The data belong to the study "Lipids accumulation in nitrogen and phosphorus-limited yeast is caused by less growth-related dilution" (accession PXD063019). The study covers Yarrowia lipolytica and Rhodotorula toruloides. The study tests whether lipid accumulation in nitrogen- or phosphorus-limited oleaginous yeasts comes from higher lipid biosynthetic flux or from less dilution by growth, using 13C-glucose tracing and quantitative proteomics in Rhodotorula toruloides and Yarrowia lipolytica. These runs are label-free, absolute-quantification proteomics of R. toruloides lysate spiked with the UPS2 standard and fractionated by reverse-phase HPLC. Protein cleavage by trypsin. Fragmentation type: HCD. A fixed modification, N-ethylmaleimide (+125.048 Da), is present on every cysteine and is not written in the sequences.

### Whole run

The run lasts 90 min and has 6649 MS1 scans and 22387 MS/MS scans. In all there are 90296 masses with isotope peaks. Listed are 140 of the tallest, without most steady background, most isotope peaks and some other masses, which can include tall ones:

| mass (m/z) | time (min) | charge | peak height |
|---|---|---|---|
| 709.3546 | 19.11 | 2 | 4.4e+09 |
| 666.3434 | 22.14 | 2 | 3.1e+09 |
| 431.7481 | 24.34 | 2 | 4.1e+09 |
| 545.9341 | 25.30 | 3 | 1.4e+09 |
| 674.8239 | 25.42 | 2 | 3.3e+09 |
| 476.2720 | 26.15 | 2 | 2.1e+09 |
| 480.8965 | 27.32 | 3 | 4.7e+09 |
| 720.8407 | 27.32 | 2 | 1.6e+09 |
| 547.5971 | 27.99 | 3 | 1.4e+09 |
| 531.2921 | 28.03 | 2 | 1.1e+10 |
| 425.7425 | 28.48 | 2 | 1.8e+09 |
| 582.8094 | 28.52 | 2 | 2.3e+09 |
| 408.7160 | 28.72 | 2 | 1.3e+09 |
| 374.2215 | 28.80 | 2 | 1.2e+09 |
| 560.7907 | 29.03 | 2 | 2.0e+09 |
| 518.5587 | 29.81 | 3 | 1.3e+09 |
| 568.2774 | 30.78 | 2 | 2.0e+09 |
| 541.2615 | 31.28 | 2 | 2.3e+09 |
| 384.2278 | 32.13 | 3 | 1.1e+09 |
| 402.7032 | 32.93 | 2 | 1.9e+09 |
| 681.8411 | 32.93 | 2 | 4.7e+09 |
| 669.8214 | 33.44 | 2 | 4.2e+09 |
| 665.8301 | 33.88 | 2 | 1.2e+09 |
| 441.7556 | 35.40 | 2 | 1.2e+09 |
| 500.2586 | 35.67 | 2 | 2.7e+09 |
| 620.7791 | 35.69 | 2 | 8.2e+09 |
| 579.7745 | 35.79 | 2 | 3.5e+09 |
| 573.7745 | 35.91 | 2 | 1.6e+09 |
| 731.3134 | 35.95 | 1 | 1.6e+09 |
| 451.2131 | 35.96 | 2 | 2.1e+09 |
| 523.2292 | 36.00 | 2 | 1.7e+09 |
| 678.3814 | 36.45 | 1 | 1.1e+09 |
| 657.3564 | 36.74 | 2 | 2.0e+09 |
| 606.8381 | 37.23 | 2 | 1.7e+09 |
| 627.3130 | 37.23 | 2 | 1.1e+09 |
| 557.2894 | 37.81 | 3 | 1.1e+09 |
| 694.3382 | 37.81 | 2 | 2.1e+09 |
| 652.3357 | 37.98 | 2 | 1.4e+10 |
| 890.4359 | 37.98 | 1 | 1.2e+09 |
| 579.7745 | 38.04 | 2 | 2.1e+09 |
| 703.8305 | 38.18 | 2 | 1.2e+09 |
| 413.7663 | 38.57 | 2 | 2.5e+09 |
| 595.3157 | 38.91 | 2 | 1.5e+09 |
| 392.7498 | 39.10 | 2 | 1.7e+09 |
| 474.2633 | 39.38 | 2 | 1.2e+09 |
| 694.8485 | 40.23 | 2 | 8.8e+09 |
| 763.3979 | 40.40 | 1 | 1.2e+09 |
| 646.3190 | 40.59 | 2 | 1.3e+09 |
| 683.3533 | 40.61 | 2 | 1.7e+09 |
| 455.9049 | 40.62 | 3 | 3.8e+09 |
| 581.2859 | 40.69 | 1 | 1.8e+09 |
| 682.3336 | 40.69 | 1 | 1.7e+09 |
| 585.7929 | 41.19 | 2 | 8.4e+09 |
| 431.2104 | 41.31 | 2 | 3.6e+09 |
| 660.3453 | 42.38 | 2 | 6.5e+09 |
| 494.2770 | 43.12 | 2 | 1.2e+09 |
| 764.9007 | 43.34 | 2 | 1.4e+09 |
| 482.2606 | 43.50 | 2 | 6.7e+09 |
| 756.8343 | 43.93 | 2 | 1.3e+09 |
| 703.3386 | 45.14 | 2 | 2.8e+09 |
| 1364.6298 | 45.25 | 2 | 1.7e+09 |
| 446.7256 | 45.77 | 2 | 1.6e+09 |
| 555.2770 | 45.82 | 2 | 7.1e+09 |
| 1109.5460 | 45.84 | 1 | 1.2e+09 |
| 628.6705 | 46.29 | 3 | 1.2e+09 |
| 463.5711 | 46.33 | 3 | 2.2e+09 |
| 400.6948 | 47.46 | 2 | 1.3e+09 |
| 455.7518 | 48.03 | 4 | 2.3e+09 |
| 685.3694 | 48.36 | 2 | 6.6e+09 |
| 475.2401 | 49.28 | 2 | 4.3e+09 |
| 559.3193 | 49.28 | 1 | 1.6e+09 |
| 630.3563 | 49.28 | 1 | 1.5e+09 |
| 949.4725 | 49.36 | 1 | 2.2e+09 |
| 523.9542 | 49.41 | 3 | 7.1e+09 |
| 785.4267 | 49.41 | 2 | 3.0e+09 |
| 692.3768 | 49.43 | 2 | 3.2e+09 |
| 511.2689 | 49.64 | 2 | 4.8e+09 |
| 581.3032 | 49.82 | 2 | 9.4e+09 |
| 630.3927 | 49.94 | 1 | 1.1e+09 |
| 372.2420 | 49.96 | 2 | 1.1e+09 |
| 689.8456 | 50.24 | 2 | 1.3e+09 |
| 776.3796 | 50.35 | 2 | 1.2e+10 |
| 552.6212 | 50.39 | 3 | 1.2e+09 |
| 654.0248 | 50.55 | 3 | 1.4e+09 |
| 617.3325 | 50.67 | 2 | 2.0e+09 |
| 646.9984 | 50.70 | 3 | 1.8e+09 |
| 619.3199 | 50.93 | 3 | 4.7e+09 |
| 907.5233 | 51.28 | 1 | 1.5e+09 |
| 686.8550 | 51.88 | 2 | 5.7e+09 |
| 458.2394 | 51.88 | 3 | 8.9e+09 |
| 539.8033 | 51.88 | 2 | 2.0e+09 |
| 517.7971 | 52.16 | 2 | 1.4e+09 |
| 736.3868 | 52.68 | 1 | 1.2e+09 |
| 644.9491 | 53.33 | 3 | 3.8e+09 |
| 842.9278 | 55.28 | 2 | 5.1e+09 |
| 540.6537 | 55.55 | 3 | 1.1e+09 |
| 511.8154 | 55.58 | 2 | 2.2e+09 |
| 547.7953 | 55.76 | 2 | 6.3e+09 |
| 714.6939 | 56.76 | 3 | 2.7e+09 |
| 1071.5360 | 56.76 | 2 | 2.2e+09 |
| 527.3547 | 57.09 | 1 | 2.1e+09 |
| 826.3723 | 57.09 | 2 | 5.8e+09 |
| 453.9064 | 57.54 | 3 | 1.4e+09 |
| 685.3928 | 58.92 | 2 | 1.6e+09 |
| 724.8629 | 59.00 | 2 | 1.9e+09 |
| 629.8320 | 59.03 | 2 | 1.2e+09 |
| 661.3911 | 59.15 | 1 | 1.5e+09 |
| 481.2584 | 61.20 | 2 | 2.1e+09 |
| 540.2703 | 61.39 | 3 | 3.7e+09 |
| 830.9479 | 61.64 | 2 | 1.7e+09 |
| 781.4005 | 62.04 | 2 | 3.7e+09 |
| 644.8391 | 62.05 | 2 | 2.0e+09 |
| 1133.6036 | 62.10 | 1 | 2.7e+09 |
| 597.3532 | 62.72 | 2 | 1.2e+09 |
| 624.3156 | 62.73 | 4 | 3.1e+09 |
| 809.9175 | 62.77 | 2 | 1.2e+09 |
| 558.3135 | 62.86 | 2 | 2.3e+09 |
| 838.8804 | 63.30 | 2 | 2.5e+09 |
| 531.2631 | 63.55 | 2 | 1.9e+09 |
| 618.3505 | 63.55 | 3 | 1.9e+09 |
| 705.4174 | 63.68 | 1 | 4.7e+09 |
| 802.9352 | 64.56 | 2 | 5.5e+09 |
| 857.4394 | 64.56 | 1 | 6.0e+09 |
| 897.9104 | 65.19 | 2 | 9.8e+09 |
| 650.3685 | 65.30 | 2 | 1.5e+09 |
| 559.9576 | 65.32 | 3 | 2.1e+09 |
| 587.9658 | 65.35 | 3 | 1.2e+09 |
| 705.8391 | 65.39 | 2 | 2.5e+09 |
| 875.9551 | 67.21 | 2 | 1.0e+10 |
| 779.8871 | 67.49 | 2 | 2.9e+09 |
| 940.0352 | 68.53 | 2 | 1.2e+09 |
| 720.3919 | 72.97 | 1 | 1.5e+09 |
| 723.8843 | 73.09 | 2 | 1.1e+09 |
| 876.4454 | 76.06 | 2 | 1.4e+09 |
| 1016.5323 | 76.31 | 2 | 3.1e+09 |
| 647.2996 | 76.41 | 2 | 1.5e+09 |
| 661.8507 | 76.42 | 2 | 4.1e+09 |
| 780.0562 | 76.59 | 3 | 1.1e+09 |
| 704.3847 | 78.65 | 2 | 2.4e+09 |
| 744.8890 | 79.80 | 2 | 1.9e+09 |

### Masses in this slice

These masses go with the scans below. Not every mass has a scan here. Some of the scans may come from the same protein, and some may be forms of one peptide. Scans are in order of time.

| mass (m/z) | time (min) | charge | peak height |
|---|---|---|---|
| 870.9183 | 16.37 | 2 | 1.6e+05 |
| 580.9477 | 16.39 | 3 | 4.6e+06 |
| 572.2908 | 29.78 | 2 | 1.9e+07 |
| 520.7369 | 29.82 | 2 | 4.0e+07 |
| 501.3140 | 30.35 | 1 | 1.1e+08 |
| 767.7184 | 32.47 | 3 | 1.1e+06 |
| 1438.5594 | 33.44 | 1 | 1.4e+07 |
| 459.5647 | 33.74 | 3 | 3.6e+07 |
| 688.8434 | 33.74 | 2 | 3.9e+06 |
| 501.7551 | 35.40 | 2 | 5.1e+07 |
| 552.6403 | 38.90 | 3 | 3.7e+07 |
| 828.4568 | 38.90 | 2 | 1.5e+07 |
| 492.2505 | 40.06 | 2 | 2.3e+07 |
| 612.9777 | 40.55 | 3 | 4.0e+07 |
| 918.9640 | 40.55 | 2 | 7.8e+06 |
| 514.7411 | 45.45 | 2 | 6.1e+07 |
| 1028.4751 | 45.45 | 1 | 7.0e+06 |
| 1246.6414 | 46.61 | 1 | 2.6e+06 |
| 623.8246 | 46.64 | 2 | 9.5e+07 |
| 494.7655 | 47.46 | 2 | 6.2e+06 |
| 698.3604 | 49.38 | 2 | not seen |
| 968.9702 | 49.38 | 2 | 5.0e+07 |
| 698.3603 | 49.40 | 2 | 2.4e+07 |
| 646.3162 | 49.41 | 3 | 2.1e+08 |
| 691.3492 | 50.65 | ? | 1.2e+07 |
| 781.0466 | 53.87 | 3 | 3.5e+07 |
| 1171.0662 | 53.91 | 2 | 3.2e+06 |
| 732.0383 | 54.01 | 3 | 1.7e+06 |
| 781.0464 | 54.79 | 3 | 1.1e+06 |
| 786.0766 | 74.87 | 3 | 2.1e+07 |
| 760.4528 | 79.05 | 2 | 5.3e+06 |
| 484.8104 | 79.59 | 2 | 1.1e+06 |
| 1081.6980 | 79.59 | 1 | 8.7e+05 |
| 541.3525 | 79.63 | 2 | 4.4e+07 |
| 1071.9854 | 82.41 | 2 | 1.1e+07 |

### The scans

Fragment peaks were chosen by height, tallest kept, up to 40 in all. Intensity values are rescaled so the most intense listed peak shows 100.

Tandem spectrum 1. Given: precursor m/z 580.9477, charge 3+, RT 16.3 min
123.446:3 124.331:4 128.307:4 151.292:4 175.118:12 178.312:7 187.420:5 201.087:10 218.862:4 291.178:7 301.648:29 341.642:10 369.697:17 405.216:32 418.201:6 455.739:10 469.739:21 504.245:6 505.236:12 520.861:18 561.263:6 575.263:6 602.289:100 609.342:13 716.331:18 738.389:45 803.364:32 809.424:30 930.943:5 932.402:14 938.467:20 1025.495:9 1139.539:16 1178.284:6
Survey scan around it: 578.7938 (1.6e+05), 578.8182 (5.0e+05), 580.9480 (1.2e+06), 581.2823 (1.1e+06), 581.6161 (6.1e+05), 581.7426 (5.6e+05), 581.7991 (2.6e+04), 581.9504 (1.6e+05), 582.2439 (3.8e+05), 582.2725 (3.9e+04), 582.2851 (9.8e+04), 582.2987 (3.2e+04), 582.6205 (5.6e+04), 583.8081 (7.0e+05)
Peptide candidates:
* PLRGGGAEAESNPSQDR (prob. 0.99)
Peak labels:
* 175.118 = y1
* 201.087 = int. AE
* 301.648 = y5^2
* 369.697 = b8^2
* 405.216 = b9^2
* 418.201 = y3
* 469.739 = b10^2
* 504.245 = b11-H2O^2
* 505.236 = y4
* 602.289 = y5
* 609.342 = b7
* 716.331 = y6
* 738.389 = b8
* 803.364 = y7
* 809.424 = b9
* 932.402 = y8
* 938.467 = b10
* 1025.495 = b11
* 1139.539 = b12

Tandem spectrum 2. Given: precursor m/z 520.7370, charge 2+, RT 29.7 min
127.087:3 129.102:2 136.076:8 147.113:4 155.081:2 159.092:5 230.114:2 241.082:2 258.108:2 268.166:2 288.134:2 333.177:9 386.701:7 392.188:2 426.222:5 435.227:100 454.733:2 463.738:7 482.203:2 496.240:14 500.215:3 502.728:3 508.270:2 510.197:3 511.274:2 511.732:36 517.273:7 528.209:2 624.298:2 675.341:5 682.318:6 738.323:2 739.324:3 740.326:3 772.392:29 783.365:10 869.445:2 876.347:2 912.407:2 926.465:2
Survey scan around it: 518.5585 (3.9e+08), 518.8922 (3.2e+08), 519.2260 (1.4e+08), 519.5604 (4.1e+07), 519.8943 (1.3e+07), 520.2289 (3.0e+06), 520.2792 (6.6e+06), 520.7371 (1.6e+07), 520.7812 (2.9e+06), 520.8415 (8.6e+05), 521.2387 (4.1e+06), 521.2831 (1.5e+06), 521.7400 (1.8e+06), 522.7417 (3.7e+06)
Peptide candidates:
* QETWYGEK (prob. 0.99)
Peak labels:
* 129.102 = y1-H2O
* 136.076 = Imm-Y
* 147.113 = y1
* 159.092 = Imm-W
* 230.114 = a2
* 241.082 = b2-NH3
* 258.108 = b2
* 333.177 = y3
* 392.188 = y6^2
* 496.240 = y4
* 511.732 = precursor-H2O^2
* 528.209 = b4-NH3
* 682.318 = y5
* 783.365 = y6
* 876.347 = b7-H2O
* 912.407 = y7
Likely interfering peptide: LGPPGTPGTSR, charge 2, m/z 520.28; its peaks: b3 268.166, y5 517.273, y7 675.341, y8 772.392, y9 869.445, y10 926.465

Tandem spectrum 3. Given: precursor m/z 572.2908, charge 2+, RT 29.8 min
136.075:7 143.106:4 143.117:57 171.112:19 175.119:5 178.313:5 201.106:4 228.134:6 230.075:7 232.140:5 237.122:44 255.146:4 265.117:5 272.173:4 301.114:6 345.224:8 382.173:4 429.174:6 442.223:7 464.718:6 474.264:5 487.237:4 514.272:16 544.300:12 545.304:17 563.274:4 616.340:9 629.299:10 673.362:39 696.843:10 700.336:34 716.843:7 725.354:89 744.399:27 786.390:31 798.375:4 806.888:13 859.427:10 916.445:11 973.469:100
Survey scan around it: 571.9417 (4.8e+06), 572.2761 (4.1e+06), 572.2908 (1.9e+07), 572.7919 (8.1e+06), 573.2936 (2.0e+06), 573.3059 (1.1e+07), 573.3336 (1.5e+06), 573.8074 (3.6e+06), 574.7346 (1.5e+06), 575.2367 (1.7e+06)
Peptide candidates:
* AVGGDAGAAELGR (prob. 0.99)
Peak labels:
* 143.117 = a2
* 171.112 = b2
* 175.119 = y1
* 228.134 = b3
* 230.075 = int. GGD
* 232.140 = y2
* 301.114 = int. GGDA
* 345.224 = y3
* 382.173 = b5-H2O
* 474.264 = y4
* 487.237 = y11^2
* 545.304 = y5
* 616.340 = y6
* 673.362 = y7
* 744.399 = y8
* 859.427 = y9
* 916.445 = y10
* 973.469 = y11

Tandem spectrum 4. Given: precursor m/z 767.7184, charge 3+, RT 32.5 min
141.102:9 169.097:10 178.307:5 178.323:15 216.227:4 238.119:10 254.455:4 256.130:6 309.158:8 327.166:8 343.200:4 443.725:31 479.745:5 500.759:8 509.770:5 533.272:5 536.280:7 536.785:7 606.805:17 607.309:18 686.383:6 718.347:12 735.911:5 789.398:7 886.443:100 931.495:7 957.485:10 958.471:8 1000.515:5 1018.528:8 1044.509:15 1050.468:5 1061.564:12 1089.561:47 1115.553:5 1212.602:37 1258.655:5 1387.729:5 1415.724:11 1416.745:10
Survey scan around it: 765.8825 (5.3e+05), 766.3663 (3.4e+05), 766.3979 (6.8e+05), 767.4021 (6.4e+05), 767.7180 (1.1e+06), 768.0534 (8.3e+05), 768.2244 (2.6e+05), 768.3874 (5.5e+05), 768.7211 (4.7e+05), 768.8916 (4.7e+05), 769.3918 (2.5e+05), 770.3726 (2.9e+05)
Peptide candidates:
* LRSTLDSSASAPASAPAGQTAEGR (prob. 0.90)
Peak labels:
* 141.102 = int. AP-CO
* 169.097 = int. AP
* 238.119 = int. SAP-H2O
* 256.130 = int. SAP
* 327.166 = int. ASAP
* 443.725 = y9^2
* 500.759 = b10-H2O^2
* 509.770 = b10^2
* 533.272 = y5
* 536.280 = b11-H2O^2
* 536.785 = b11-H2O^2 M+1
* 606.805 = y13^2
* 607.309 = y13^2 M+1
* 686.383 = b6
* 718.347 = y7
* 789.398 = y8
* 886.443 = y9
* 931.495 = b9
* 957.485 = y10
* 1000.515 = b10-H2O
* 1018.528 = b10
* 1044.509 = y11
* 1061.564 = a11
* 1089.561 = b11
* 1115.553 = y12
* 1212.602 = y13
* 1387.729 = a15
* 1415.724 = b15

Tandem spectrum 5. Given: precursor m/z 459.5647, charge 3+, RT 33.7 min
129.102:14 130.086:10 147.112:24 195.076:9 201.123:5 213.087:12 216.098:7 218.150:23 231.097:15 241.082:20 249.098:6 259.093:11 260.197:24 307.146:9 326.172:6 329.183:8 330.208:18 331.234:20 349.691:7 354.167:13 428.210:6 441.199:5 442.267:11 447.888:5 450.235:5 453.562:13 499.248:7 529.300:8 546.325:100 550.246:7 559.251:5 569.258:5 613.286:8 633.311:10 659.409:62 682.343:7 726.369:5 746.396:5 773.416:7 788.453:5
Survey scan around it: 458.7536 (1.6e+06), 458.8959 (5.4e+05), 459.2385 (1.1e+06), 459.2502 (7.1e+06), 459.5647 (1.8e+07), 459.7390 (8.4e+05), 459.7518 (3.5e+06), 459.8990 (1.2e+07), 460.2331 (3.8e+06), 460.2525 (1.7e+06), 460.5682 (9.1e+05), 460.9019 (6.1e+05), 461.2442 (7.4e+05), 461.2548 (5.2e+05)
Peptide candidates:
* EHLHNLEEDLK (prob. 0.99)
Peak labels:
* 129.102 = y1-H2O
* 130.086 = y1-NH3
* 147.112 = y1
* 249.098 = b2-H2O
* 260.197 = y2
* 307.146 = b5-H2O^2
* 428.210 = b7-H2O^2
* 453.562 = precursor-H2O^3
* 499.248 = y8^2
* 550.246 = b9-H2O^2
* 559.251 = b9^2
* 613.286 = b5-H2O
* 633.311 = y5
* 726.369 = b6-H2O
* 746.396 = y6

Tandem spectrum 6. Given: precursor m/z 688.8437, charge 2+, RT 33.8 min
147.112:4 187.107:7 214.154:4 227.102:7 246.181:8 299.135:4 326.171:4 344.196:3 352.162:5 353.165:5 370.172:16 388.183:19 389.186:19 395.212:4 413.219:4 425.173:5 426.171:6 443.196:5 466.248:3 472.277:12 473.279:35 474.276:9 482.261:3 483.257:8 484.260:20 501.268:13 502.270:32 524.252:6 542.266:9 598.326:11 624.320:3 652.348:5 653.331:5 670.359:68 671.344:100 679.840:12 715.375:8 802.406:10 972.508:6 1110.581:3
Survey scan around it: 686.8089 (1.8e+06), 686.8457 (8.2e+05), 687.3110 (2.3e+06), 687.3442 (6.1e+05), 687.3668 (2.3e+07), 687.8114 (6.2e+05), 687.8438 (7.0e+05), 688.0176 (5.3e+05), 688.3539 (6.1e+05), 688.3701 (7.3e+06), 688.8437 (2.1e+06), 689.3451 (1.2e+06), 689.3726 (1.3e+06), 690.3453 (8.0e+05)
Peptide candidates:
* EHLHNLEEDLK (prob. 0.90)
Peak labels:
* 147.112 = y1
* 624.320 = y10^2
* 679.840 = precursor-H2O^2
* 1110.581 = y9

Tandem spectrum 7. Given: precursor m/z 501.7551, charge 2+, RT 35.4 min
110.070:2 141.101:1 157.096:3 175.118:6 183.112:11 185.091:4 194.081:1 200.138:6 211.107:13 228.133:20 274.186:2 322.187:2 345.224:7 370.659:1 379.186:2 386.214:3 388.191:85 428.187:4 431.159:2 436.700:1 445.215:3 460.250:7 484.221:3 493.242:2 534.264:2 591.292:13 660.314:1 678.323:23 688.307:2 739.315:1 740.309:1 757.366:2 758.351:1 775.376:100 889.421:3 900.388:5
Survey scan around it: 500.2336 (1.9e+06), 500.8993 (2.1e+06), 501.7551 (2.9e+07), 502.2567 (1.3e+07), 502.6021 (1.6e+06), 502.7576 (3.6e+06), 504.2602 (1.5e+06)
Peptide candidates:
* LNPSMDAVR (prob. 0.99)
Peak labels:
* 157.096 = int. PS-CO
* 175.118 = y1
* 185.091 = int. PS
* 200.138 = a2
* 211.107 = b2-NH3
* 228.133 = b2
* 274.186 = y2
* 345.224 = y3
* 379.186 = y7-H2O^2
* 388.191 = y7^2
* 431.159 = int. PSMD
* 436.700 = y8-NH3^2
* 445.215 = y8^2
* 460.250 = y4
* 493.242 = precursor-NH3^2
* 591.292 = y5
* 660.314 = y6-H2O
* 678.323 = y6
* 757.366 = y7-H2O
* 758.351 = y7-NH3
* 775.376 = y7
* 889.421 = y8

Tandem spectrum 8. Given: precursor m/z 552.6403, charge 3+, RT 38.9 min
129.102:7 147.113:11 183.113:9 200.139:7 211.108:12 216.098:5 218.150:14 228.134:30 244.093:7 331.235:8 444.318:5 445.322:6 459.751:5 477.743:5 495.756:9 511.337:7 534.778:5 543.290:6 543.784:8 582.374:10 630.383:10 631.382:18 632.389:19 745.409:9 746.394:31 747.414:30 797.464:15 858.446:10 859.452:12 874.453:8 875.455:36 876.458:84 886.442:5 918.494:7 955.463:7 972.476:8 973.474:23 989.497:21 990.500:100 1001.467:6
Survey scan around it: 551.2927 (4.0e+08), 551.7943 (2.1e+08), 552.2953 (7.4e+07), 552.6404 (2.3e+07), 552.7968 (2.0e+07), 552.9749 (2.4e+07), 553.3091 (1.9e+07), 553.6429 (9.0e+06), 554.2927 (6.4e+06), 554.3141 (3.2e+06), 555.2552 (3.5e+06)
Peptide candidates:
* RQLLASQIDEQQVK (prob. 0.90)
Peak labels:
* 129.102 = y1-H2O
* 147.113 = y1
* 511.337 = b4
* 582.374 = b5
* 746.394 = b13-H2O^2
* 797.464 = b7
* 859.452 = y7
Likely interfering peptide: INEDGELLAK, charge 2, m/z 551.29; its peaks: y2 218.150, b2 228.134, y3 331.235, y4 444.318, y6 630.383, y7 745.409, y8 874.453

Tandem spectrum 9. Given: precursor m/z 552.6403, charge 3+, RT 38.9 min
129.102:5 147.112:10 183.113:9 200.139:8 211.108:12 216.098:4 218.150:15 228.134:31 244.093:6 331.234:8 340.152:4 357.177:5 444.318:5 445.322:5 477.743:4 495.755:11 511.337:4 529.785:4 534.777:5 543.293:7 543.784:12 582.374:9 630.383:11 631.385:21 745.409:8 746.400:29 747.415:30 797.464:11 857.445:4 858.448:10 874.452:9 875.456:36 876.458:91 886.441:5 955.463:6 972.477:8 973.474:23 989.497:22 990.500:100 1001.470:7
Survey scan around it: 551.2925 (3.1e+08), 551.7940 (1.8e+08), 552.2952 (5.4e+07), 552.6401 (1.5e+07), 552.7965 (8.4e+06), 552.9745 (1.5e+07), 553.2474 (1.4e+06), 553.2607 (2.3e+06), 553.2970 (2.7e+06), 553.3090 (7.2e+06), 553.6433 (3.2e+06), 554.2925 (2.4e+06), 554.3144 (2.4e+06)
The same precursor as scan 8 and at about the same time. The peaks in common include that scan's b4, b5, b7 and y1.
Peptide candidates:
* RQLLASQIDEQQVK (prob. 0.90)
Peak labels:
* 129.102 = y1-H2O
* 147.112 = y1
* 511.337 = b4
* 582.374 = b5
* 746.400 = b13-H2O^2
* 797.464 = b7
Likely interfering peptide: INEDGELLAK, charge 2, m/z 551.29; its peaks: y2 218.150, b2 228.134, y3 331.234, b3 357.177, y4 444.318, y6 630.383, y7 745.409, y8 874.452

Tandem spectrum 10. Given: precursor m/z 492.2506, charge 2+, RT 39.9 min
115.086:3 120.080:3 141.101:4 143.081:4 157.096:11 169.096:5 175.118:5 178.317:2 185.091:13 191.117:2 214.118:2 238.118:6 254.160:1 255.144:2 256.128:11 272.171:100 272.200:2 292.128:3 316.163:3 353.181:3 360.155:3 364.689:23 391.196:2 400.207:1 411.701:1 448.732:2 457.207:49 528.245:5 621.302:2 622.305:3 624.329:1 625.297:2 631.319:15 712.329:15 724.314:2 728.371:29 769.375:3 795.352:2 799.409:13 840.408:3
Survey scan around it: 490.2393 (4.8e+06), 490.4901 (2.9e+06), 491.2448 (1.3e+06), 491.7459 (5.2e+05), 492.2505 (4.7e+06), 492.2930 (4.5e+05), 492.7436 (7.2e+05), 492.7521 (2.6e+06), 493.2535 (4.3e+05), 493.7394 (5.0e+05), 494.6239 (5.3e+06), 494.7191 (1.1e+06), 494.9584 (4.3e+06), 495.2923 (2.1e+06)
Peptide candidates:
* SPAPPFDPR (prob. 0.99)
Peak labels:
* 120.080 = Imm-F
* 141.101 = int. PA-CO
* 157.096 = a2
* 169.096 = int. PA
* 175.118 = y1
* 185.091 = b2
* 238.118 = b3-H2O
* 254.160 = y2-H2O
* 255.144 = y2-NH3
* 256.128 = b3
* 272.171 = y2
* 316.163 = y5^2
* 353.181 = b4
* 360.155 = int. PFD
* 364.689 = y6^2
* 400.207 = y7^2
* 448.732 = y8^2
* 457.207 = int. PPFD
* 625.297 = int. PAPPFD
* 631.319 = y5
* 712.329 = b7
* 728.371 = y6
* 799.409 = y7

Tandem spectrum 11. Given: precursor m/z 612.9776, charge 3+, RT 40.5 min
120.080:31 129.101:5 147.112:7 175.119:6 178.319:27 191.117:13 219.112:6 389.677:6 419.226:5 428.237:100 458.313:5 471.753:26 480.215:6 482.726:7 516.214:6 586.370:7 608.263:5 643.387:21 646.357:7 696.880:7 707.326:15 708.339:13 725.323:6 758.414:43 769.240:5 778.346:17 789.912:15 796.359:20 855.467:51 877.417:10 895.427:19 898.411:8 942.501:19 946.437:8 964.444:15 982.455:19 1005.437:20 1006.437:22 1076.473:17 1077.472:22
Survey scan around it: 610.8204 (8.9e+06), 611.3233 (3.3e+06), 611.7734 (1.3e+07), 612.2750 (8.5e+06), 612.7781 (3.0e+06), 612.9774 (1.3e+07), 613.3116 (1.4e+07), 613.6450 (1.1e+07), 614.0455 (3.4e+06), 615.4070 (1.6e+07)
Peptide candidates:
* ETAGHTQAVSPDGGAGLLR (prob. 0.99)
Peak labels:
* 175.119 = y1
* 389.677 = b8-H2O^2
* 428.237 = y9^2
* 458.313 = y4
* 471.753 = y10^2
* 482.726 = b10-H2O^2
* 586.370 = y6
* 643.387 = y7
* 725.323 = b7
* 758.414 = y8
* 778.346 = b8-H2O
* 796.359 = b8
* 855.467 = y9
* 877.417 = b9-H2O
* 895.427 = b9
* 942.501 = y10
* 964.444 = b10-H2O
* 982.455 = b10

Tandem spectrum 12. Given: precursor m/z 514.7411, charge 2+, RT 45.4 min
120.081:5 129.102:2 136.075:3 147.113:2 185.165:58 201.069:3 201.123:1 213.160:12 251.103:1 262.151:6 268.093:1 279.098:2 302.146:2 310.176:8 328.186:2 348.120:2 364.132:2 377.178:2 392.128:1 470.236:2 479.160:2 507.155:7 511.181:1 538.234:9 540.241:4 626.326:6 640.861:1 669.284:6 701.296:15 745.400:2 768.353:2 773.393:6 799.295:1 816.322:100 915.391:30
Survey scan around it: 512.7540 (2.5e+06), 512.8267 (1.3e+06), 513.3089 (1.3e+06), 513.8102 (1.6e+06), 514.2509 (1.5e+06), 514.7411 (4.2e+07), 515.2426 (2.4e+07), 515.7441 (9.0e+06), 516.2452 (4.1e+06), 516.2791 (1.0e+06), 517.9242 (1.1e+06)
Peptide candidates:
* LVDYCYK (prob. 0.99)
Peak labels:
* 129.102 = y1-H2O
* 136.075 = Imm-Y
* 147.113 = y1
* 185.165 = a2
* 213.160 = b2
* 251.103 = int. DY-CO
* 279.098 = int. DY
* 310.176 = y2
* 328.186 = b3
* 364.132 = int. YC-CO
* 392.128 = int. YC
* 507.155 = int. DYC
* 538.234 = y3
* 701.296 = y4
* 799.295 = y5-NH3
* 816.322 = y5
* 915.391 = y6

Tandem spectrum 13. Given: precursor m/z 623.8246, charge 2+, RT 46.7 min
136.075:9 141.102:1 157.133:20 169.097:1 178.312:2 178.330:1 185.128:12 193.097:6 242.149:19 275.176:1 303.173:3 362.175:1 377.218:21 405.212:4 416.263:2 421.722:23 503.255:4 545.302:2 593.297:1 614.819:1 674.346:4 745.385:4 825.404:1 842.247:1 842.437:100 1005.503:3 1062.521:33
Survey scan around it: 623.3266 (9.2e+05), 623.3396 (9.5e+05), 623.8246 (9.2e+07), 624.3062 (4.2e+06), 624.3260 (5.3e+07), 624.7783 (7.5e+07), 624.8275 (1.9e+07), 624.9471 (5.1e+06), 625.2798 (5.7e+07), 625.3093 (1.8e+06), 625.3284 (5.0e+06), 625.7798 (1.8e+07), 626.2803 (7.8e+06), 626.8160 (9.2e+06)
Peptide candidates:
* AIGYPAEEIGAR (prob. 0.99)
Peak labels:
* 136.075 = Imm-Y
* 141.102 = int. PA-CO
* 157.133 = a2
* 169.097 = int. PA
* 185.128 = b2
* 242.149 = b3
* 303.173 = y3
* 377.218 = a4
* 405.212 = b4
* 416.263 = y4
* 421.722 = y8^2
* 503.255 = y9^2
* 545.302 = y5
* 614.819 = precursor-H2O^2
* 674.346 = y6
* 745.385 = y7
* 825.404 = y8-NH3
* 842.437 = y8
* 1005.503 = y9
* 1062.521 = y10

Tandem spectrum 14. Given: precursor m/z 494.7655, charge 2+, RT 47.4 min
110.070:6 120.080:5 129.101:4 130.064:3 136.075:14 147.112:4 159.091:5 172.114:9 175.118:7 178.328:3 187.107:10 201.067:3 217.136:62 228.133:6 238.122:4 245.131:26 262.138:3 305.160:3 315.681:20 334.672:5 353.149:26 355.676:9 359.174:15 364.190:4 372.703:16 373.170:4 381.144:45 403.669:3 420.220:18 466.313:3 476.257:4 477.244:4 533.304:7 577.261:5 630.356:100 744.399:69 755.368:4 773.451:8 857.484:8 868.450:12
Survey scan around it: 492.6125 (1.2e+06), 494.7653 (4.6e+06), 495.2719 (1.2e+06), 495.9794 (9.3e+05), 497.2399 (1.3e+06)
Peptide candidates:
* MLNPLGSTR (prob. 0.99)
Peak labels:
* 175.118 = y1
* 217.136 = a2
* 228.133 = int. LN
* 245.131 = b2
* 315.681 = y6^2
* 359.174 = b3
* 364.190 = y7-NH3^2
* 372.703 = y7^2
* 420.220 = y4
* 533.304 = y5
* 630.356 = y6
* 744.399 = y7
* 857.484 = y8

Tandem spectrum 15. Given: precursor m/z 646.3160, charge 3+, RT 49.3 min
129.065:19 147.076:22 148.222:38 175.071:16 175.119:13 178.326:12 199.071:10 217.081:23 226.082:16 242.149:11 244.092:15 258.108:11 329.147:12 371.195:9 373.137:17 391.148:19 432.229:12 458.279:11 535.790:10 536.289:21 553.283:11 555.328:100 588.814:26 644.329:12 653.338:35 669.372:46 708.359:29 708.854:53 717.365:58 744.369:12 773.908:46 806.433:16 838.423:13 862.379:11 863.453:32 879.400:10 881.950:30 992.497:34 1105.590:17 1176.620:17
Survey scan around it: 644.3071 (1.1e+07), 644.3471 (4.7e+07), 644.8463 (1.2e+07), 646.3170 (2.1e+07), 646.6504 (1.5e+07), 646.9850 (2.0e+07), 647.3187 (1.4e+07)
Peptide candidates:
* SSSEIQEALEGHNPPSVR (prob. 0.99)
Peak labels:
* 147.076 = a2
* 175.071 = b2
* 175.119 = y1
* 244.092 = b3-H2O
* 258.108 = int. QE
* 329.147 = int. QEA
* 371.195 = int. EIQ
* 373.137 = b4-H2O
* 391.148 = b4
* 432.229 = y8^2
* 458.279 = y4
* 555.328 = y5
* 588.814 = y11^2
* 644.329 = y12-H2O^2
* 653.338 = y12^2
* 669.372 = y6
* 708.359 = y13-H2O^2
* 708.854 = y13-NH3^2
* 717.365 = y13^2
* 773.908 = y14^2
* 806.433 = y7
* 838.423 = y15^2
* 863.453 = y8
* 881.950 = y16^2
* 992.497 = y9
* 1105.590 = y10
* 1176.620 = y11

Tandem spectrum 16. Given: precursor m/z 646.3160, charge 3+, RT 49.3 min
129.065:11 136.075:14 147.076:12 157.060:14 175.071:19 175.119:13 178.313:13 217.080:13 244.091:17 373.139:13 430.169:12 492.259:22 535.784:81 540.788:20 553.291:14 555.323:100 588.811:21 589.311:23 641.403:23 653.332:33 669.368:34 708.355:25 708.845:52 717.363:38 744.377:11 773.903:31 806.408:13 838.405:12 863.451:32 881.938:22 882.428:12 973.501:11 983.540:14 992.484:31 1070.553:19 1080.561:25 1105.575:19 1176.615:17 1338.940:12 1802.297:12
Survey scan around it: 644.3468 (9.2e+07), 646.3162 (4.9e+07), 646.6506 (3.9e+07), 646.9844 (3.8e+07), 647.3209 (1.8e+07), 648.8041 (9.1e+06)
Same precursor as scan 15 and at about the same time. Recurring here: scan 15's y9, y10, y11, y11^2, y12^2, y13^2, y14^2 and y16^2.
Peptide candidates:
* SSSEIQEALEGHNPPSVR (prob. 0.99)
Peak labels:
* 147.076 = a2
* 157.060 = b2-H2O
* 175.071 = b2
* 175.119 = y1
* 217.080 = int. SE
* 244.091 = b3-H2O
* 373.139 = b4-H2O
* 553.291 = y10^2
* 555.323 = y5
* 588.811 = y11^2
* 589.311 = y11^2 M+1
* 653.332 = y12^2
* 669.368 = y6
* 708.355 = y13-H2O^2
* 708.845 = y13-NH3^2
* 717.363 = y13^2
* 773.903 = y14^2
* 863.451 = y8
* 881.938 = y16^2
* 992.484 = y9
* 1105.575 = y10
* 1176.615 = y11

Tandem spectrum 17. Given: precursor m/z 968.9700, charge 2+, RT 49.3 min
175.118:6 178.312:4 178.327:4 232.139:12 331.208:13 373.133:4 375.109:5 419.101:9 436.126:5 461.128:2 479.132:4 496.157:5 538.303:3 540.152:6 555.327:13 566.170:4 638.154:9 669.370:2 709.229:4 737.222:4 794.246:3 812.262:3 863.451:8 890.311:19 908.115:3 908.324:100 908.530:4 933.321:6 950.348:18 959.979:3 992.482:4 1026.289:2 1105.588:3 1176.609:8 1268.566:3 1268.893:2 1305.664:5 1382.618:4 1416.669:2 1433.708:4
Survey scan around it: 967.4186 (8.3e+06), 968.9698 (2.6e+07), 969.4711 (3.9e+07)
The same neutral mass as scan 15, at another charge and at about the same time. Shared peaks include scan 15's y1, y5, y6, y8, y9, y10 and y11.
Peptide candidates:
* SSSEIQEALEGHNPPSVR (prob. 0.99)
Peak labels:
* 175.118 = y1
* 373.133 = b4-H2O
* 538.303 = y5-NH3
* 555.327 = y5
* 669.370 = y6
* 863.451 = y8
* 959.979 = precursor-H2O^2
* 992.482 = y9
* 1105.588 = y10
* 1176.609 = y11
* 1268.566 = b12
* 1305.664 = y12
* 1382.618 = b13
* 1416.669 = y13-NH3
* 1433.708 = y13

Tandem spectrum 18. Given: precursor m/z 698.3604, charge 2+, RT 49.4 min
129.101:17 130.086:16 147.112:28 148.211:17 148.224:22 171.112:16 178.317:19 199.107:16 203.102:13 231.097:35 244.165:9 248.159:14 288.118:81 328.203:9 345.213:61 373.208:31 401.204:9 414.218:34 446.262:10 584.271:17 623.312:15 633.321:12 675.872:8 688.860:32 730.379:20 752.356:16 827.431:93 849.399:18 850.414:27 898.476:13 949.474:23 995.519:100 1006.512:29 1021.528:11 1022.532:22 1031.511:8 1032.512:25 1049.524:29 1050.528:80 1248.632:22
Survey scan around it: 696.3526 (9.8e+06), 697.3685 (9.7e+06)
Peptide candidates:
* TEGLPAPPPYEPK (prob. 0.99)
Peak labels:
* 129.101 = y1-H2O
* 130.086 = y1-NH3
* 147.112 = y1
* 171.112 = int. GL
* 203.102 = a2
* 231.097 = b2
* 244.165 = y2
* 288.118 = b3
* 373.208 = y3
* 401.204 = b4
* 414.218 = y7^2
* 584.271 = int. PPPYE
* 633.321 = y5
* 730.379 = y6
* 827.431 = y7
* 898.476 = y8
* 995.519 = y9

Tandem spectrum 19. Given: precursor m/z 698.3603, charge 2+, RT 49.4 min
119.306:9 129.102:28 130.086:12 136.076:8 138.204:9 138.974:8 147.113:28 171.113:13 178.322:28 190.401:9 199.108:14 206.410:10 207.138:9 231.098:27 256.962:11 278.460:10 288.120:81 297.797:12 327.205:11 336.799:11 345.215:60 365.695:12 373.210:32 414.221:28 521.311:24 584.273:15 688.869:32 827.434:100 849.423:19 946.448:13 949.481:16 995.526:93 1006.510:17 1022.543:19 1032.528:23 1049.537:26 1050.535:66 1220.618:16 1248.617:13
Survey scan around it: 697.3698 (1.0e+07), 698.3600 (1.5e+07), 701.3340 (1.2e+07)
Same precursor as scan 18 and at about the same time. Recurring here: that scan's b2, b3, y1, y3, y7, y7^2 and y9.
Peptide candidates:
* TEGLPAPPPYEPK (prob. 0.98)
Peak labels:
* 129.102 = y1-H2O
* 130.086 = y1-NH3
* 136.076 = Imm-Y
* 147.113 = y1
* 171.113 = int. GL
* 231.098 = b2
* 288.120 = b3
* 365.695 = y6^2
* 373.210 = y3
* 414.221 = y7^2
* 584.273 = int. PPPYE
* 827.434 = y7
* 995.526 = y9

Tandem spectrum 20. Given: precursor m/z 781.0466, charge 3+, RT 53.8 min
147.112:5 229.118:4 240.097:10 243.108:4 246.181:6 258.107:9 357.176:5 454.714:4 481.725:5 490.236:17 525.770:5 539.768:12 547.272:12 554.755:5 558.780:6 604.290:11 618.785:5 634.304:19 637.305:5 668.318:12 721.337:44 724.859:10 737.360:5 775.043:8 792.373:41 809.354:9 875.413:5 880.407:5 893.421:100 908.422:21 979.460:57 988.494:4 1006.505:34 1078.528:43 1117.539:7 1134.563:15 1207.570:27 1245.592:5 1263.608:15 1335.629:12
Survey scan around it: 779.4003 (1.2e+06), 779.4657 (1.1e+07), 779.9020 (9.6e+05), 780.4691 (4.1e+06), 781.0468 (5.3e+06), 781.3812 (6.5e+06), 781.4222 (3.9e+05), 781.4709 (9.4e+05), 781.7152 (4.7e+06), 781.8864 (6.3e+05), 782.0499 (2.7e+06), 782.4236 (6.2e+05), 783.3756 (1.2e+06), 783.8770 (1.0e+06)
Peptide candidates:
* GNAVSHAGDVAVEQLTASSGDEVK (prob. 0.99)
Peak labels:
* 147.112 = y1
* 229.118 = int. VE
* 240.097 = int. EQ-H2O
* 243.108 = b3
* 246.181 = y2
* 258.107 = int. EQ
* 357.176 = int. VEQ
* 454.714 = b10^2
* 481.725 = b11-NH3^2
* 490.236 = b11^2
* 539.768 = b12^2
* 547.272 = y5
* 558.780 = y11-H2O^2
* 604.290 = b13^2
* 634.304 = y6
* 637.305 = b7
* 668.318 = b14^2
* 721.337 = y7
* 724.859 = b15^2
* 775.043 = precursor-H2O^3
* 792.373 = y8
* 809.354 = b9
* 875.413 = y9-H2O
* 893.421 = y9
* 908.422 = b10
* 979.460 = b11
* 988.494 = y10-H2O
* 1006.505 = y10
* 1078.528 = b12
* 1117.539 = y11-NH3
* 1134.563 = y11
* 1207.570 = b13
* 1245.592 = y12-H2O
* 1263.608 = y12
* 1335.629 = b14

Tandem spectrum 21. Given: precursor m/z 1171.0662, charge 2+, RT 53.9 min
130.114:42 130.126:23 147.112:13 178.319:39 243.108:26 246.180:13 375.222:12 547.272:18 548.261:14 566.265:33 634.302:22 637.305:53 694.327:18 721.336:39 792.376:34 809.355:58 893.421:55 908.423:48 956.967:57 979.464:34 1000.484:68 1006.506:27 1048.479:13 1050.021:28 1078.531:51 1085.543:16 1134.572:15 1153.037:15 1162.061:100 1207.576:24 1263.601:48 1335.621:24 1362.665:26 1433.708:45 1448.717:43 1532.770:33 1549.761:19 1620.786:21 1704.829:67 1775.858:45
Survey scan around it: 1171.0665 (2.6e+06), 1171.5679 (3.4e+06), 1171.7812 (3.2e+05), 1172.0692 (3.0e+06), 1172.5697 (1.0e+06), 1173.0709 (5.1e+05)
The same neutral mass as scan 20, in a different charge state and at about the same time. The peaks in common include that scan's y5, y6, y7, y8, y9, y10, y11 and y12.
Peptide candidates:
* GNAVSHAGDVAVEQLTASSGDEVK (prob. 0.99)
Peak labels:
* 147.112 = y1
* 243.108 = b3
* 246.180 = y2
* 375.222 = y3
* 547.272 = y5
* 548.261 = b6-H2O
* 566.265 = b6
* 634.302 = y6
* 637.305 = b7
* 694.327 = b8
* 721.336 = y7
* 792.376 = y8
* 809.355 = b9
* 893.421 = y9
* 908.423 = b10
* 956.967 = y19^2
* 979.464 = b11
* 1000.484 = y20^2
* 1006.506 = y10
* 1048.479 = b22^2
* 1050.021 = y21^2
* 1078.531 = b12
* 1085.543 = y22^2
* 1134.572 = y11
* 1162.061 = precursor-H2O^2
* 1207.576 = b13
* 1263.601 = y12
* 1335.621 = b14
* 1362.665 = y13
* 1433.708 = y14
* 1448.717 = b15
* 1532.770 = y15
* 1549.761 = b16
* 1620.786 = b17
* 1704.829 = y17
* 1775.858 = y18

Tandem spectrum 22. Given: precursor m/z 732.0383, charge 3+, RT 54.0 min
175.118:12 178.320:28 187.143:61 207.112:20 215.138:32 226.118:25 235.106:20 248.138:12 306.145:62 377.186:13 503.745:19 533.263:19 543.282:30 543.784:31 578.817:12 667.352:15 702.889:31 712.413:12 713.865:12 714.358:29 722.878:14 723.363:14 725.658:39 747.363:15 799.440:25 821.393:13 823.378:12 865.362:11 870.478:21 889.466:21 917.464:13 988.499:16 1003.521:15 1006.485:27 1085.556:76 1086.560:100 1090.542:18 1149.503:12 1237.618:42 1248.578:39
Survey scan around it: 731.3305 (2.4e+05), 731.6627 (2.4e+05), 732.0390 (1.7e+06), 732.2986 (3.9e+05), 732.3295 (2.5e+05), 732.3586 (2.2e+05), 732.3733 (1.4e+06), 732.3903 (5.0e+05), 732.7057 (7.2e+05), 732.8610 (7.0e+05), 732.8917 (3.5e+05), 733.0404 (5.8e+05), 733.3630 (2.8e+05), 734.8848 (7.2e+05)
Peptide candidates:
* HSLSGAPNGMLSTAASANAPLAR (prob. 0.85)
Peak labels:
* 175.118 = y1
* 533.263 = b11^2
* 712.413 = y7
* 799.440 = y8
* 821.393 = b9
* 870.478 = y9

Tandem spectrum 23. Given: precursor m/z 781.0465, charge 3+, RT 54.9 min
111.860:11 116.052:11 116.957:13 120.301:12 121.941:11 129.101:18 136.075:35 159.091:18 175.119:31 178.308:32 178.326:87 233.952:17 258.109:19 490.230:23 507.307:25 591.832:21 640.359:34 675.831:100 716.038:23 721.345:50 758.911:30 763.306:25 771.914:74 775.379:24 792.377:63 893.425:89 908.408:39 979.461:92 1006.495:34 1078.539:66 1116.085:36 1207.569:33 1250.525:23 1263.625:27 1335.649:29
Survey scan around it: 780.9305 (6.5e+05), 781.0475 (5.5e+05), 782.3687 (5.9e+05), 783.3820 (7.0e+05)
The same neutral mass as scan 21, in a different charge state. Recurring here: scan 21's b12, b13, b14, y7, y8, y9, y10 and y12.
Peptide candidates:
* GNAVSHAGDVAVEQLTASSGDEVK (prob. 0.90)
Peak labels:
* 129.101 = y1-H2O
* 258.109 = int. EQ
* 490.230 = b11^2
* 721.345 = y7
* 775.379 = b16^2
* 792.377 = y8
* 893.425 = y9
* 908.408 = b10
* 979.461 = b11
* 1006.495 = y10
* 1078.539 = b12
* 1207.569 = b13
* 1263.625 = y12
* 1335.649 = b14

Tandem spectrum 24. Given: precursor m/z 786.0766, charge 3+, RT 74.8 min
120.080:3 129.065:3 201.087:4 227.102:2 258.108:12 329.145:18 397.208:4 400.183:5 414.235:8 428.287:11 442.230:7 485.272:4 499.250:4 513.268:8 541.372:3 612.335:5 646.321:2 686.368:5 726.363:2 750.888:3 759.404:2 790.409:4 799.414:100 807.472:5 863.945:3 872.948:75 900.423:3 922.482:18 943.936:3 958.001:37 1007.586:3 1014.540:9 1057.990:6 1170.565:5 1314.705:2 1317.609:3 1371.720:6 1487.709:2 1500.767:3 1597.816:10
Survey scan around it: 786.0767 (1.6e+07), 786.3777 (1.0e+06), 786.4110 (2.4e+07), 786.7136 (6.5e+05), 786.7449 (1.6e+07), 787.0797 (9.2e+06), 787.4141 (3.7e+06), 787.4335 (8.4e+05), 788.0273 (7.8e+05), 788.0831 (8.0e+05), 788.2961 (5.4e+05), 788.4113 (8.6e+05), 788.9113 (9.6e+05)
Peptide candidates:
* AGEAIAVFPEGGSYTVHELPALK (prob. 0.99)
Peak labels:
* 120.080 = Imm-F
* 129.065 = b2
* 201.087 = int. EA
* 227.102 = int. PE
* 258.108 = b3
* 329.145 = b4
* 414.235 = a5
* 428.287 = y4
* 442.230 = b5
* 485.272 = a6
* 513.268 = b6
* 541.372 = y5
* 612.335 = b7
* 686.368 = y13^2
* 750.888 = y14^2
* 759.404 = b8
* 790.409 = y15-H2O^2
* 799.414 = y15^2
* 807.472 = y7
* 863.945 = y16-H2O^2
* 872.948 = y16^2
* 922.482 = y17^2
* 958.001 = y18^2
* 1007.586 = y9
* 1014.540 = y19^2
* 1314.705 = y12
* 1371.720 = y13
* 1500.767 = y14
* 1597.816 = y15

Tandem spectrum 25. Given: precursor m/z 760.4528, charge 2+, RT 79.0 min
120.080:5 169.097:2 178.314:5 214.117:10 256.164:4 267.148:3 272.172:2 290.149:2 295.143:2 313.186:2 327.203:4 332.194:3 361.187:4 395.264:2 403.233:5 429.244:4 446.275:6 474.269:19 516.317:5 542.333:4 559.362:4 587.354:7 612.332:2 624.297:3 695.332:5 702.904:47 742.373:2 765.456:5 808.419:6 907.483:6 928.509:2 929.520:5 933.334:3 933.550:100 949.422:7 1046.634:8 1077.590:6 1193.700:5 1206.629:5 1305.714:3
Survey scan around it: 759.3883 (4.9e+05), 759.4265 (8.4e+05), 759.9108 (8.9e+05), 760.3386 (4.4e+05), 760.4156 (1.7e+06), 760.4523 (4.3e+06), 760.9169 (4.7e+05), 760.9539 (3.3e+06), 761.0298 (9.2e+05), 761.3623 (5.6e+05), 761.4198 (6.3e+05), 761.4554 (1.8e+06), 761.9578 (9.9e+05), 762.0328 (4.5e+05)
Peptide candidates:
* LAAAFIPAPSPVLPR (prob. 0.90)
Peak labels:
* 120.080 = Imm-F
* 169.097 = int. PA
* 214.117 = int. AAA
* 256.164 = b3
* 272.172 = y2
* 290.149 = int. AAF
* 327.203 = b4
* 332.194 = int. AFI
* 361.187 = int. AAAF
* 403.233 = int. AAFI
* 446.275 = a5
* 474.269 = b5
* 559.362 = a6
* 587.354 = b6
* 765.456 = y7
* 933.550 = y9
* 1046.634 = y10
* 1193.700 = y11

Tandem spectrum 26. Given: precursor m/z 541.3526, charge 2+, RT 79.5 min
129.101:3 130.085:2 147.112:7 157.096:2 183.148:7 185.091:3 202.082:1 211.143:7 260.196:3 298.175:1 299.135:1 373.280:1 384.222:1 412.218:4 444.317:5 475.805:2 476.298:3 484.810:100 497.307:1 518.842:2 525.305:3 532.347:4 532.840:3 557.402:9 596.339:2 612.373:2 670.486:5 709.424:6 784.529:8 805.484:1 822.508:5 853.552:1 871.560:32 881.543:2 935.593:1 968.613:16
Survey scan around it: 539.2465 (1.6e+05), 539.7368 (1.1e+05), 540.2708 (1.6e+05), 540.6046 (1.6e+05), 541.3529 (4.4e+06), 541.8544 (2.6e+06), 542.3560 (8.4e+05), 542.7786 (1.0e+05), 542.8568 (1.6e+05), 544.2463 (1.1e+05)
Peptide candidates:
* LPSNIIALIK (prob. 0.99)
Peak labels:
* 129.101 = y1-H2O
* 130.085 = y1-NH3
* 147.112 = y1
* 157.096 = int. PS-CO
* 183.148 = a2
* 185.091 = int. PS
* 202.082 = int. SN
* 211.143 = b2
* 260.196 = y2
* 298.175 = b3
* 299.135 = int. PSN
* 373.280 = y3
* 384.222 = a4
* 412.218 = b4
* 444.317 = y4
* 475.805 = y9-H2O^2
* 476.298 = y9-NH3^2
* 484.810 = y9^2
* 497.307 = a5
* 525.305 = b5
* 532.347 = precursor-H2O^2
* 532.840 = precursor-NH3^2
* 557.402 = y5
* 596.339 = int. PSNIIA
* 670.486 = y6
* 709.424 = b7
* 784.529 = y7
* 805.484 = b8-NH3
* 822.508 = b8
* 853.552 = y8-H2O
* 871.560 = y8
* 935.593 = b9
* 968.613 = y9

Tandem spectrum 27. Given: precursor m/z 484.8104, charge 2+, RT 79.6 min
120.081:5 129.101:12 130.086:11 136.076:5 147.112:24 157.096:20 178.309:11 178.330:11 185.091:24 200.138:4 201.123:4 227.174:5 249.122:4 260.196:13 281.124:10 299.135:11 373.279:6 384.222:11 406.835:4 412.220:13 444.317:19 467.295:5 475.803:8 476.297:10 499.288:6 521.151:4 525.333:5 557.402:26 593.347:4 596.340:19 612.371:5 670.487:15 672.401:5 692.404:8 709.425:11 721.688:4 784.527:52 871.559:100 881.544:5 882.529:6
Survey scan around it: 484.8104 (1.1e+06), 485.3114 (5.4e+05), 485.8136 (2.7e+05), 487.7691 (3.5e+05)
Relative to scan 26, this peptide measures about 113.08 Da lighter. The two peak together, so the shorter may have broken off the longer in the ion source. Shared peaks include scan 26's y1, y2, y3, y4, y5, y6, y7 and y8. Shifted by that mass: that scan's b3 to 185.091 (b2 here), b4 to 299.135 (b3 here), b5 to 412.220 (b4 here), b7 to 596.340 (b6 here), b8 to 709.425 (b7 here).
Peptide candidates:
* PSNIIALIK (prob. 0.99)
Peak labels:
* 129.101 = y1-H2O
* 130.086 = y1-NH3
* 147.112 = y1
* 157.096 = a2
* 185.091 = b2
* 227.174 = int. II
* 260.196 = y2
* 281.124 = b3-H2O
* 299.135 = b3
* 373.279 = y3
* 384.222 = a4
* 412.220 = b4
* 444.317 = y4
* 475.803 = precursor-H2O^2
* 476.297 = precursor-NH3^2
* 557.402 = y5
* 596.340 = b6
* 670.487 = y6
* 692.404 = b7-NH3
* 709.425 = b7
* 784.527 = y7
* 871.559 = y8

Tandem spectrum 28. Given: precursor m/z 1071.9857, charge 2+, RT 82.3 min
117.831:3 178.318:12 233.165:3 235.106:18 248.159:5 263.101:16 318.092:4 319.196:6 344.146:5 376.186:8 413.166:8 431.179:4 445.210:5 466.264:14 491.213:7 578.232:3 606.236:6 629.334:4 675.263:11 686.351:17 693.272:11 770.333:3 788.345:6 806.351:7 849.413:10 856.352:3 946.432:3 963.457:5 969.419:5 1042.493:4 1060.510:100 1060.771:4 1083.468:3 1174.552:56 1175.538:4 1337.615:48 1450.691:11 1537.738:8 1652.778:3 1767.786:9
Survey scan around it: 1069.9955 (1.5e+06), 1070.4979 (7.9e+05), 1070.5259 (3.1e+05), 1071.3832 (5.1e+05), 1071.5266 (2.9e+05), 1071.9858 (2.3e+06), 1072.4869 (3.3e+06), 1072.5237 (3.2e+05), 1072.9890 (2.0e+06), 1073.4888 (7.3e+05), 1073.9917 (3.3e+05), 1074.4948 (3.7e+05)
Peptide candidates:
* DFIDDSLYNPNYGYFATK (prob. 0.99)
Peak labels:
* 235.106 = a2
* 248.159 = y2
* 263.101 = b2
* 318.092 = int. DDS
* 319.196 = y3
* 344.146 = int. IDD
* 376.186 = b3
* 431.179 = int. IDDS
* 466.264 = y4
* 491.213 = b4
* 606.236 = b5
* 629.334 = y5
* 675.263 = b6-H2O
* 686.351 = y6
* 693.272 = b6
* 788.345 = b7-H2O
* 806.351 = b7
* 849.413 = y7
* 946.432 = y8-NH3
* 963.457 = y8
* 969.419 = b8
* 1042.493 = y9-H2O
* 1060.510 = y9
* 1083.468 = b9
* 1174.552 = y10
* 1337.615 = y11
* 1450.691 = y12
* 1537.738 = y13
* 1652.778 = y14
* 1767.786 = y15

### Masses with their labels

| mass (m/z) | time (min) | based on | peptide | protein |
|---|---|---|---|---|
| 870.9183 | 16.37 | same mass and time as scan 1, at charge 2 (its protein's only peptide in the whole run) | PLRGGGAEAESNPSQDR | Kinesin-like protein (A0A0K3C9B0) (rests on one peptide) |
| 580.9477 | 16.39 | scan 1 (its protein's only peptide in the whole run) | PLRGGGAEAESNPSQDR | Kinesin-like protein (A0A0K3C9B0) (rests on one peptide) |
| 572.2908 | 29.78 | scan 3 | AVGGDAGAAELGR | Protein arginine methyltransferase NDUFAF7 (A0A0K3CNK0) |
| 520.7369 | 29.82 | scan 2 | QETWYGEK | BY PROTMAP: gi|647403223|emb|CDR49365.1| RHTO0S26e00276g1_1 [Rhodosporidium toruloides] (A0A0K3C9R7) |
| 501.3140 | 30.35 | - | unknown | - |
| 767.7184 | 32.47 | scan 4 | LRSTLDSSASAPASAPAGQTAEGR | Uncharacterized protein (A0A0K3CKK3) |
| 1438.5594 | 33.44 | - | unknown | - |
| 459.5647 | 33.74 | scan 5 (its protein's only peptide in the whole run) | EHLHNLEEDLK | Putative GAMM1 protein (A0A0K3CN47) (rests on one peptide) |
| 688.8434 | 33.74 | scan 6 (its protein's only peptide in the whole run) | EHLHNLEEDLK | Putative GAMM1 protein (A0A0K3CN47) (rests on one peptide) |
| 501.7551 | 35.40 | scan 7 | LNPSMDAVR | Symplekin tight junction protein C terminal-domain containing protein (A0A0K3CGS5) |
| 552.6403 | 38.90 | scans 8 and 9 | RQLLASQIDEQQVK | Symplekin tight junction protein C terminal-domain containing protein (A0A0K3CGS5) |
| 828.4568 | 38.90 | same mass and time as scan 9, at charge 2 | RQLLASQIDEQQVK | Symplekin tight junction protein C terminal-domain containing protein (A0A0K3CGS5) |
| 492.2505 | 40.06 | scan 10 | SPAPPFDPR | BY PROTMAP: gi|647403223|emb|CDR49365.1| RHTO0S26e00276g1_1 [Rhodosporidium toruloides] (A0A0K3C9R7) |
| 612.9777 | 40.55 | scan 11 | ETAGHTQAVSPDGGAGLLR | Carboxypeptidase (A0A2T0A546) |
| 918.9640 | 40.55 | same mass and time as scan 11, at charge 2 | ETAGHTQAVSPDGGAGLLR | Carboxypeptidase (A0A2T0A546) |
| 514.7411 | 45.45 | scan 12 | LVDYCYK | Carboxypeptidase (A0A2T0A546) |
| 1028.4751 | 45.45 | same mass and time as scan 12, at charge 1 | LVDYCYK | Carboxypeptidase (A0A2T0A546) |
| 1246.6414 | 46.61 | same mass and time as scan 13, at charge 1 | AIGYPAEEIGAR | Tr-type G domain-containing protein (A0A2T0AE85) |
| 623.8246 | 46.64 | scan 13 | AIGYPAEEIGAR | Tr-type G domain-containing protein (A0A2T0AE85) |
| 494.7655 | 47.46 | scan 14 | MLNPLGSTR | Uncharacterized protein (A0A0K3CKK3) |
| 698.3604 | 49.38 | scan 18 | TEGLPAPPPYEPK | Tr-type G domain-containing protein (A0A2T0AE85) |
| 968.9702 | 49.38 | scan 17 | SSSEIQEALEGHNPPSVR | BY PROTMAP: gi|647403223|emb|CDR49365.1| RHTO0S26e00276g1_1 [Rhodosporidium toruloides] (A0A0K3C9R7) |
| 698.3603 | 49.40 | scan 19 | TEGLPAPPPYEPK | Tr-type G domain-containing protein (A0A2T0AE85) |
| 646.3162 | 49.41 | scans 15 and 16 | SSSEIQEALEGHNPPSVR | BY PROTMAP: gi|647403223|emb|CDR49365.1| RHTO0S26e00276g1_1 [Rhodosporidium toruloides] (A0A0K3C9R7) |
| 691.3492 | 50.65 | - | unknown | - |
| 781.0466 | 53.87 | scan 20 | GNAVSHAGDVAVEQLTASSGDEVK | Tr-type G domain-containing protein (A0A2T0AE85) |
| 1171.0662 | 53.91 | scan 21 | GNAVSHAGDVAVEQLTASSGDEVK | Tr-type G domain-containing protein (A0A2T0AE85) |
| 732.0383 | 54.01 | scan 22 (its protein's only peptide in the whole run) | HSLSGAPNGMLSTAASANAPLAR | Metallo-dependent phosphatase-like protein (A0A2S9ZWI1) (rests on one peptide) |
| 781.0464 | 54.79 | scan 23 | GNAVSHAGDVAVEQLTASSGDEVK | Tr-type G domain-containing protein (A0A2T0AE85) |
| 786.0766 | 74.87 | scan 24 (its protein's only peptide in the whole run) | AGEAIAVFPEGGSYTVHELPALK | RHTO0S19e02740g1_1 (A0A061BFG7) (rests on one peptide) |
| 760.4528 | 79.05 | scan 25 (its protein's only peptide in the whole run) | LAAAFIPAPSPVLPR | BY PROTMAP: gi|472581720|gb|EMS19443.1| TBC domain protein, Rab GTPase activator [Rhodosporidium toruloides NP11] gi|647398316|emb|CDR42109.1| RHTO0S06e09934g1_1 [Rhodosporidium toruloides] (A0A0K3CBJ9) (rests on one peptide) |
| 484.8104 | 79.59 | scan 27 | PSNIIALIK | Symplekin tight junction protein C terminal-domain containing protein (A0A0K3CGS5) |
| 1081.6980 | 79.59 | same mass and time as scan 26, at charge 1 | LPSNIIALIK | Symplekin tight junction protein C terminal-domain containing protein (A0A0K3CGS5) |
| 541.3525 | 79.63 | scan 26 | LPSNIIALIK | Symplekin tight junction protein C terminal-domain containing protein (A0A0K3CGS5) |
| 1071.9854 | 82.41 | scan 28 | DFIDDSLYNPNYGYFATK | Protein arginine methyltransferase NDUFAF7 (A0A0K3CNK0) |

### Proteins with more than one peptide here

- Scans 2, 10, 15, 16 and 17: 3 peptides of BY PROTMAP: gi|647403223|emb|CDR49365.1| RHTO0S26e00276g1_1 [Rhodosporidium toruloides] (FGENESH: predicted gene_4.141, A0A0K3C9R7). These scans cover residues 90-97, 290-307 and 420-428 of its 880 residues.
- Scans 3 and 28: 2 peptides of Protein arginine methyltransferase NDUFAF7 (FGENESH: predicted gene_8.472, A0A0K3CNK0). These scans cover residues 5-22 and 205-217 of its 530 residues.
- Scans 4 and 14: 2 peptides of Uncharacterized protein (FGENESH: predicted gene_12.215, A0A0K3CKK3). These scans cover residues 1-9 and 122-145 of its 168 residues.
- Scans 7, 8, 9, 26 and 27: 4 peptides of Symplekin tight junction protein C terminal-domain containing protein (FGENESH: predicted gene_9.101, A0A0K3CGS5). These scans cover residues 283-296, 300-308 and 781-790 of its 1040 residues.
- Scans 11 and 12: 2 peptides of Carboxypeptidase (AAT19DRAFT_15894, A0A2T0A546). These scans cover residues 369-375 and 526-544 of its 577 residues.
- Scans 13, 18, 19, 20, 21 and 23: 3 peptides of Tr-type G domain-containing protein (AAT19DRAFT_13326, A0A2T0AE85). These scans cover residues 201-212, 454-466 and 734-757 of its 965 residues.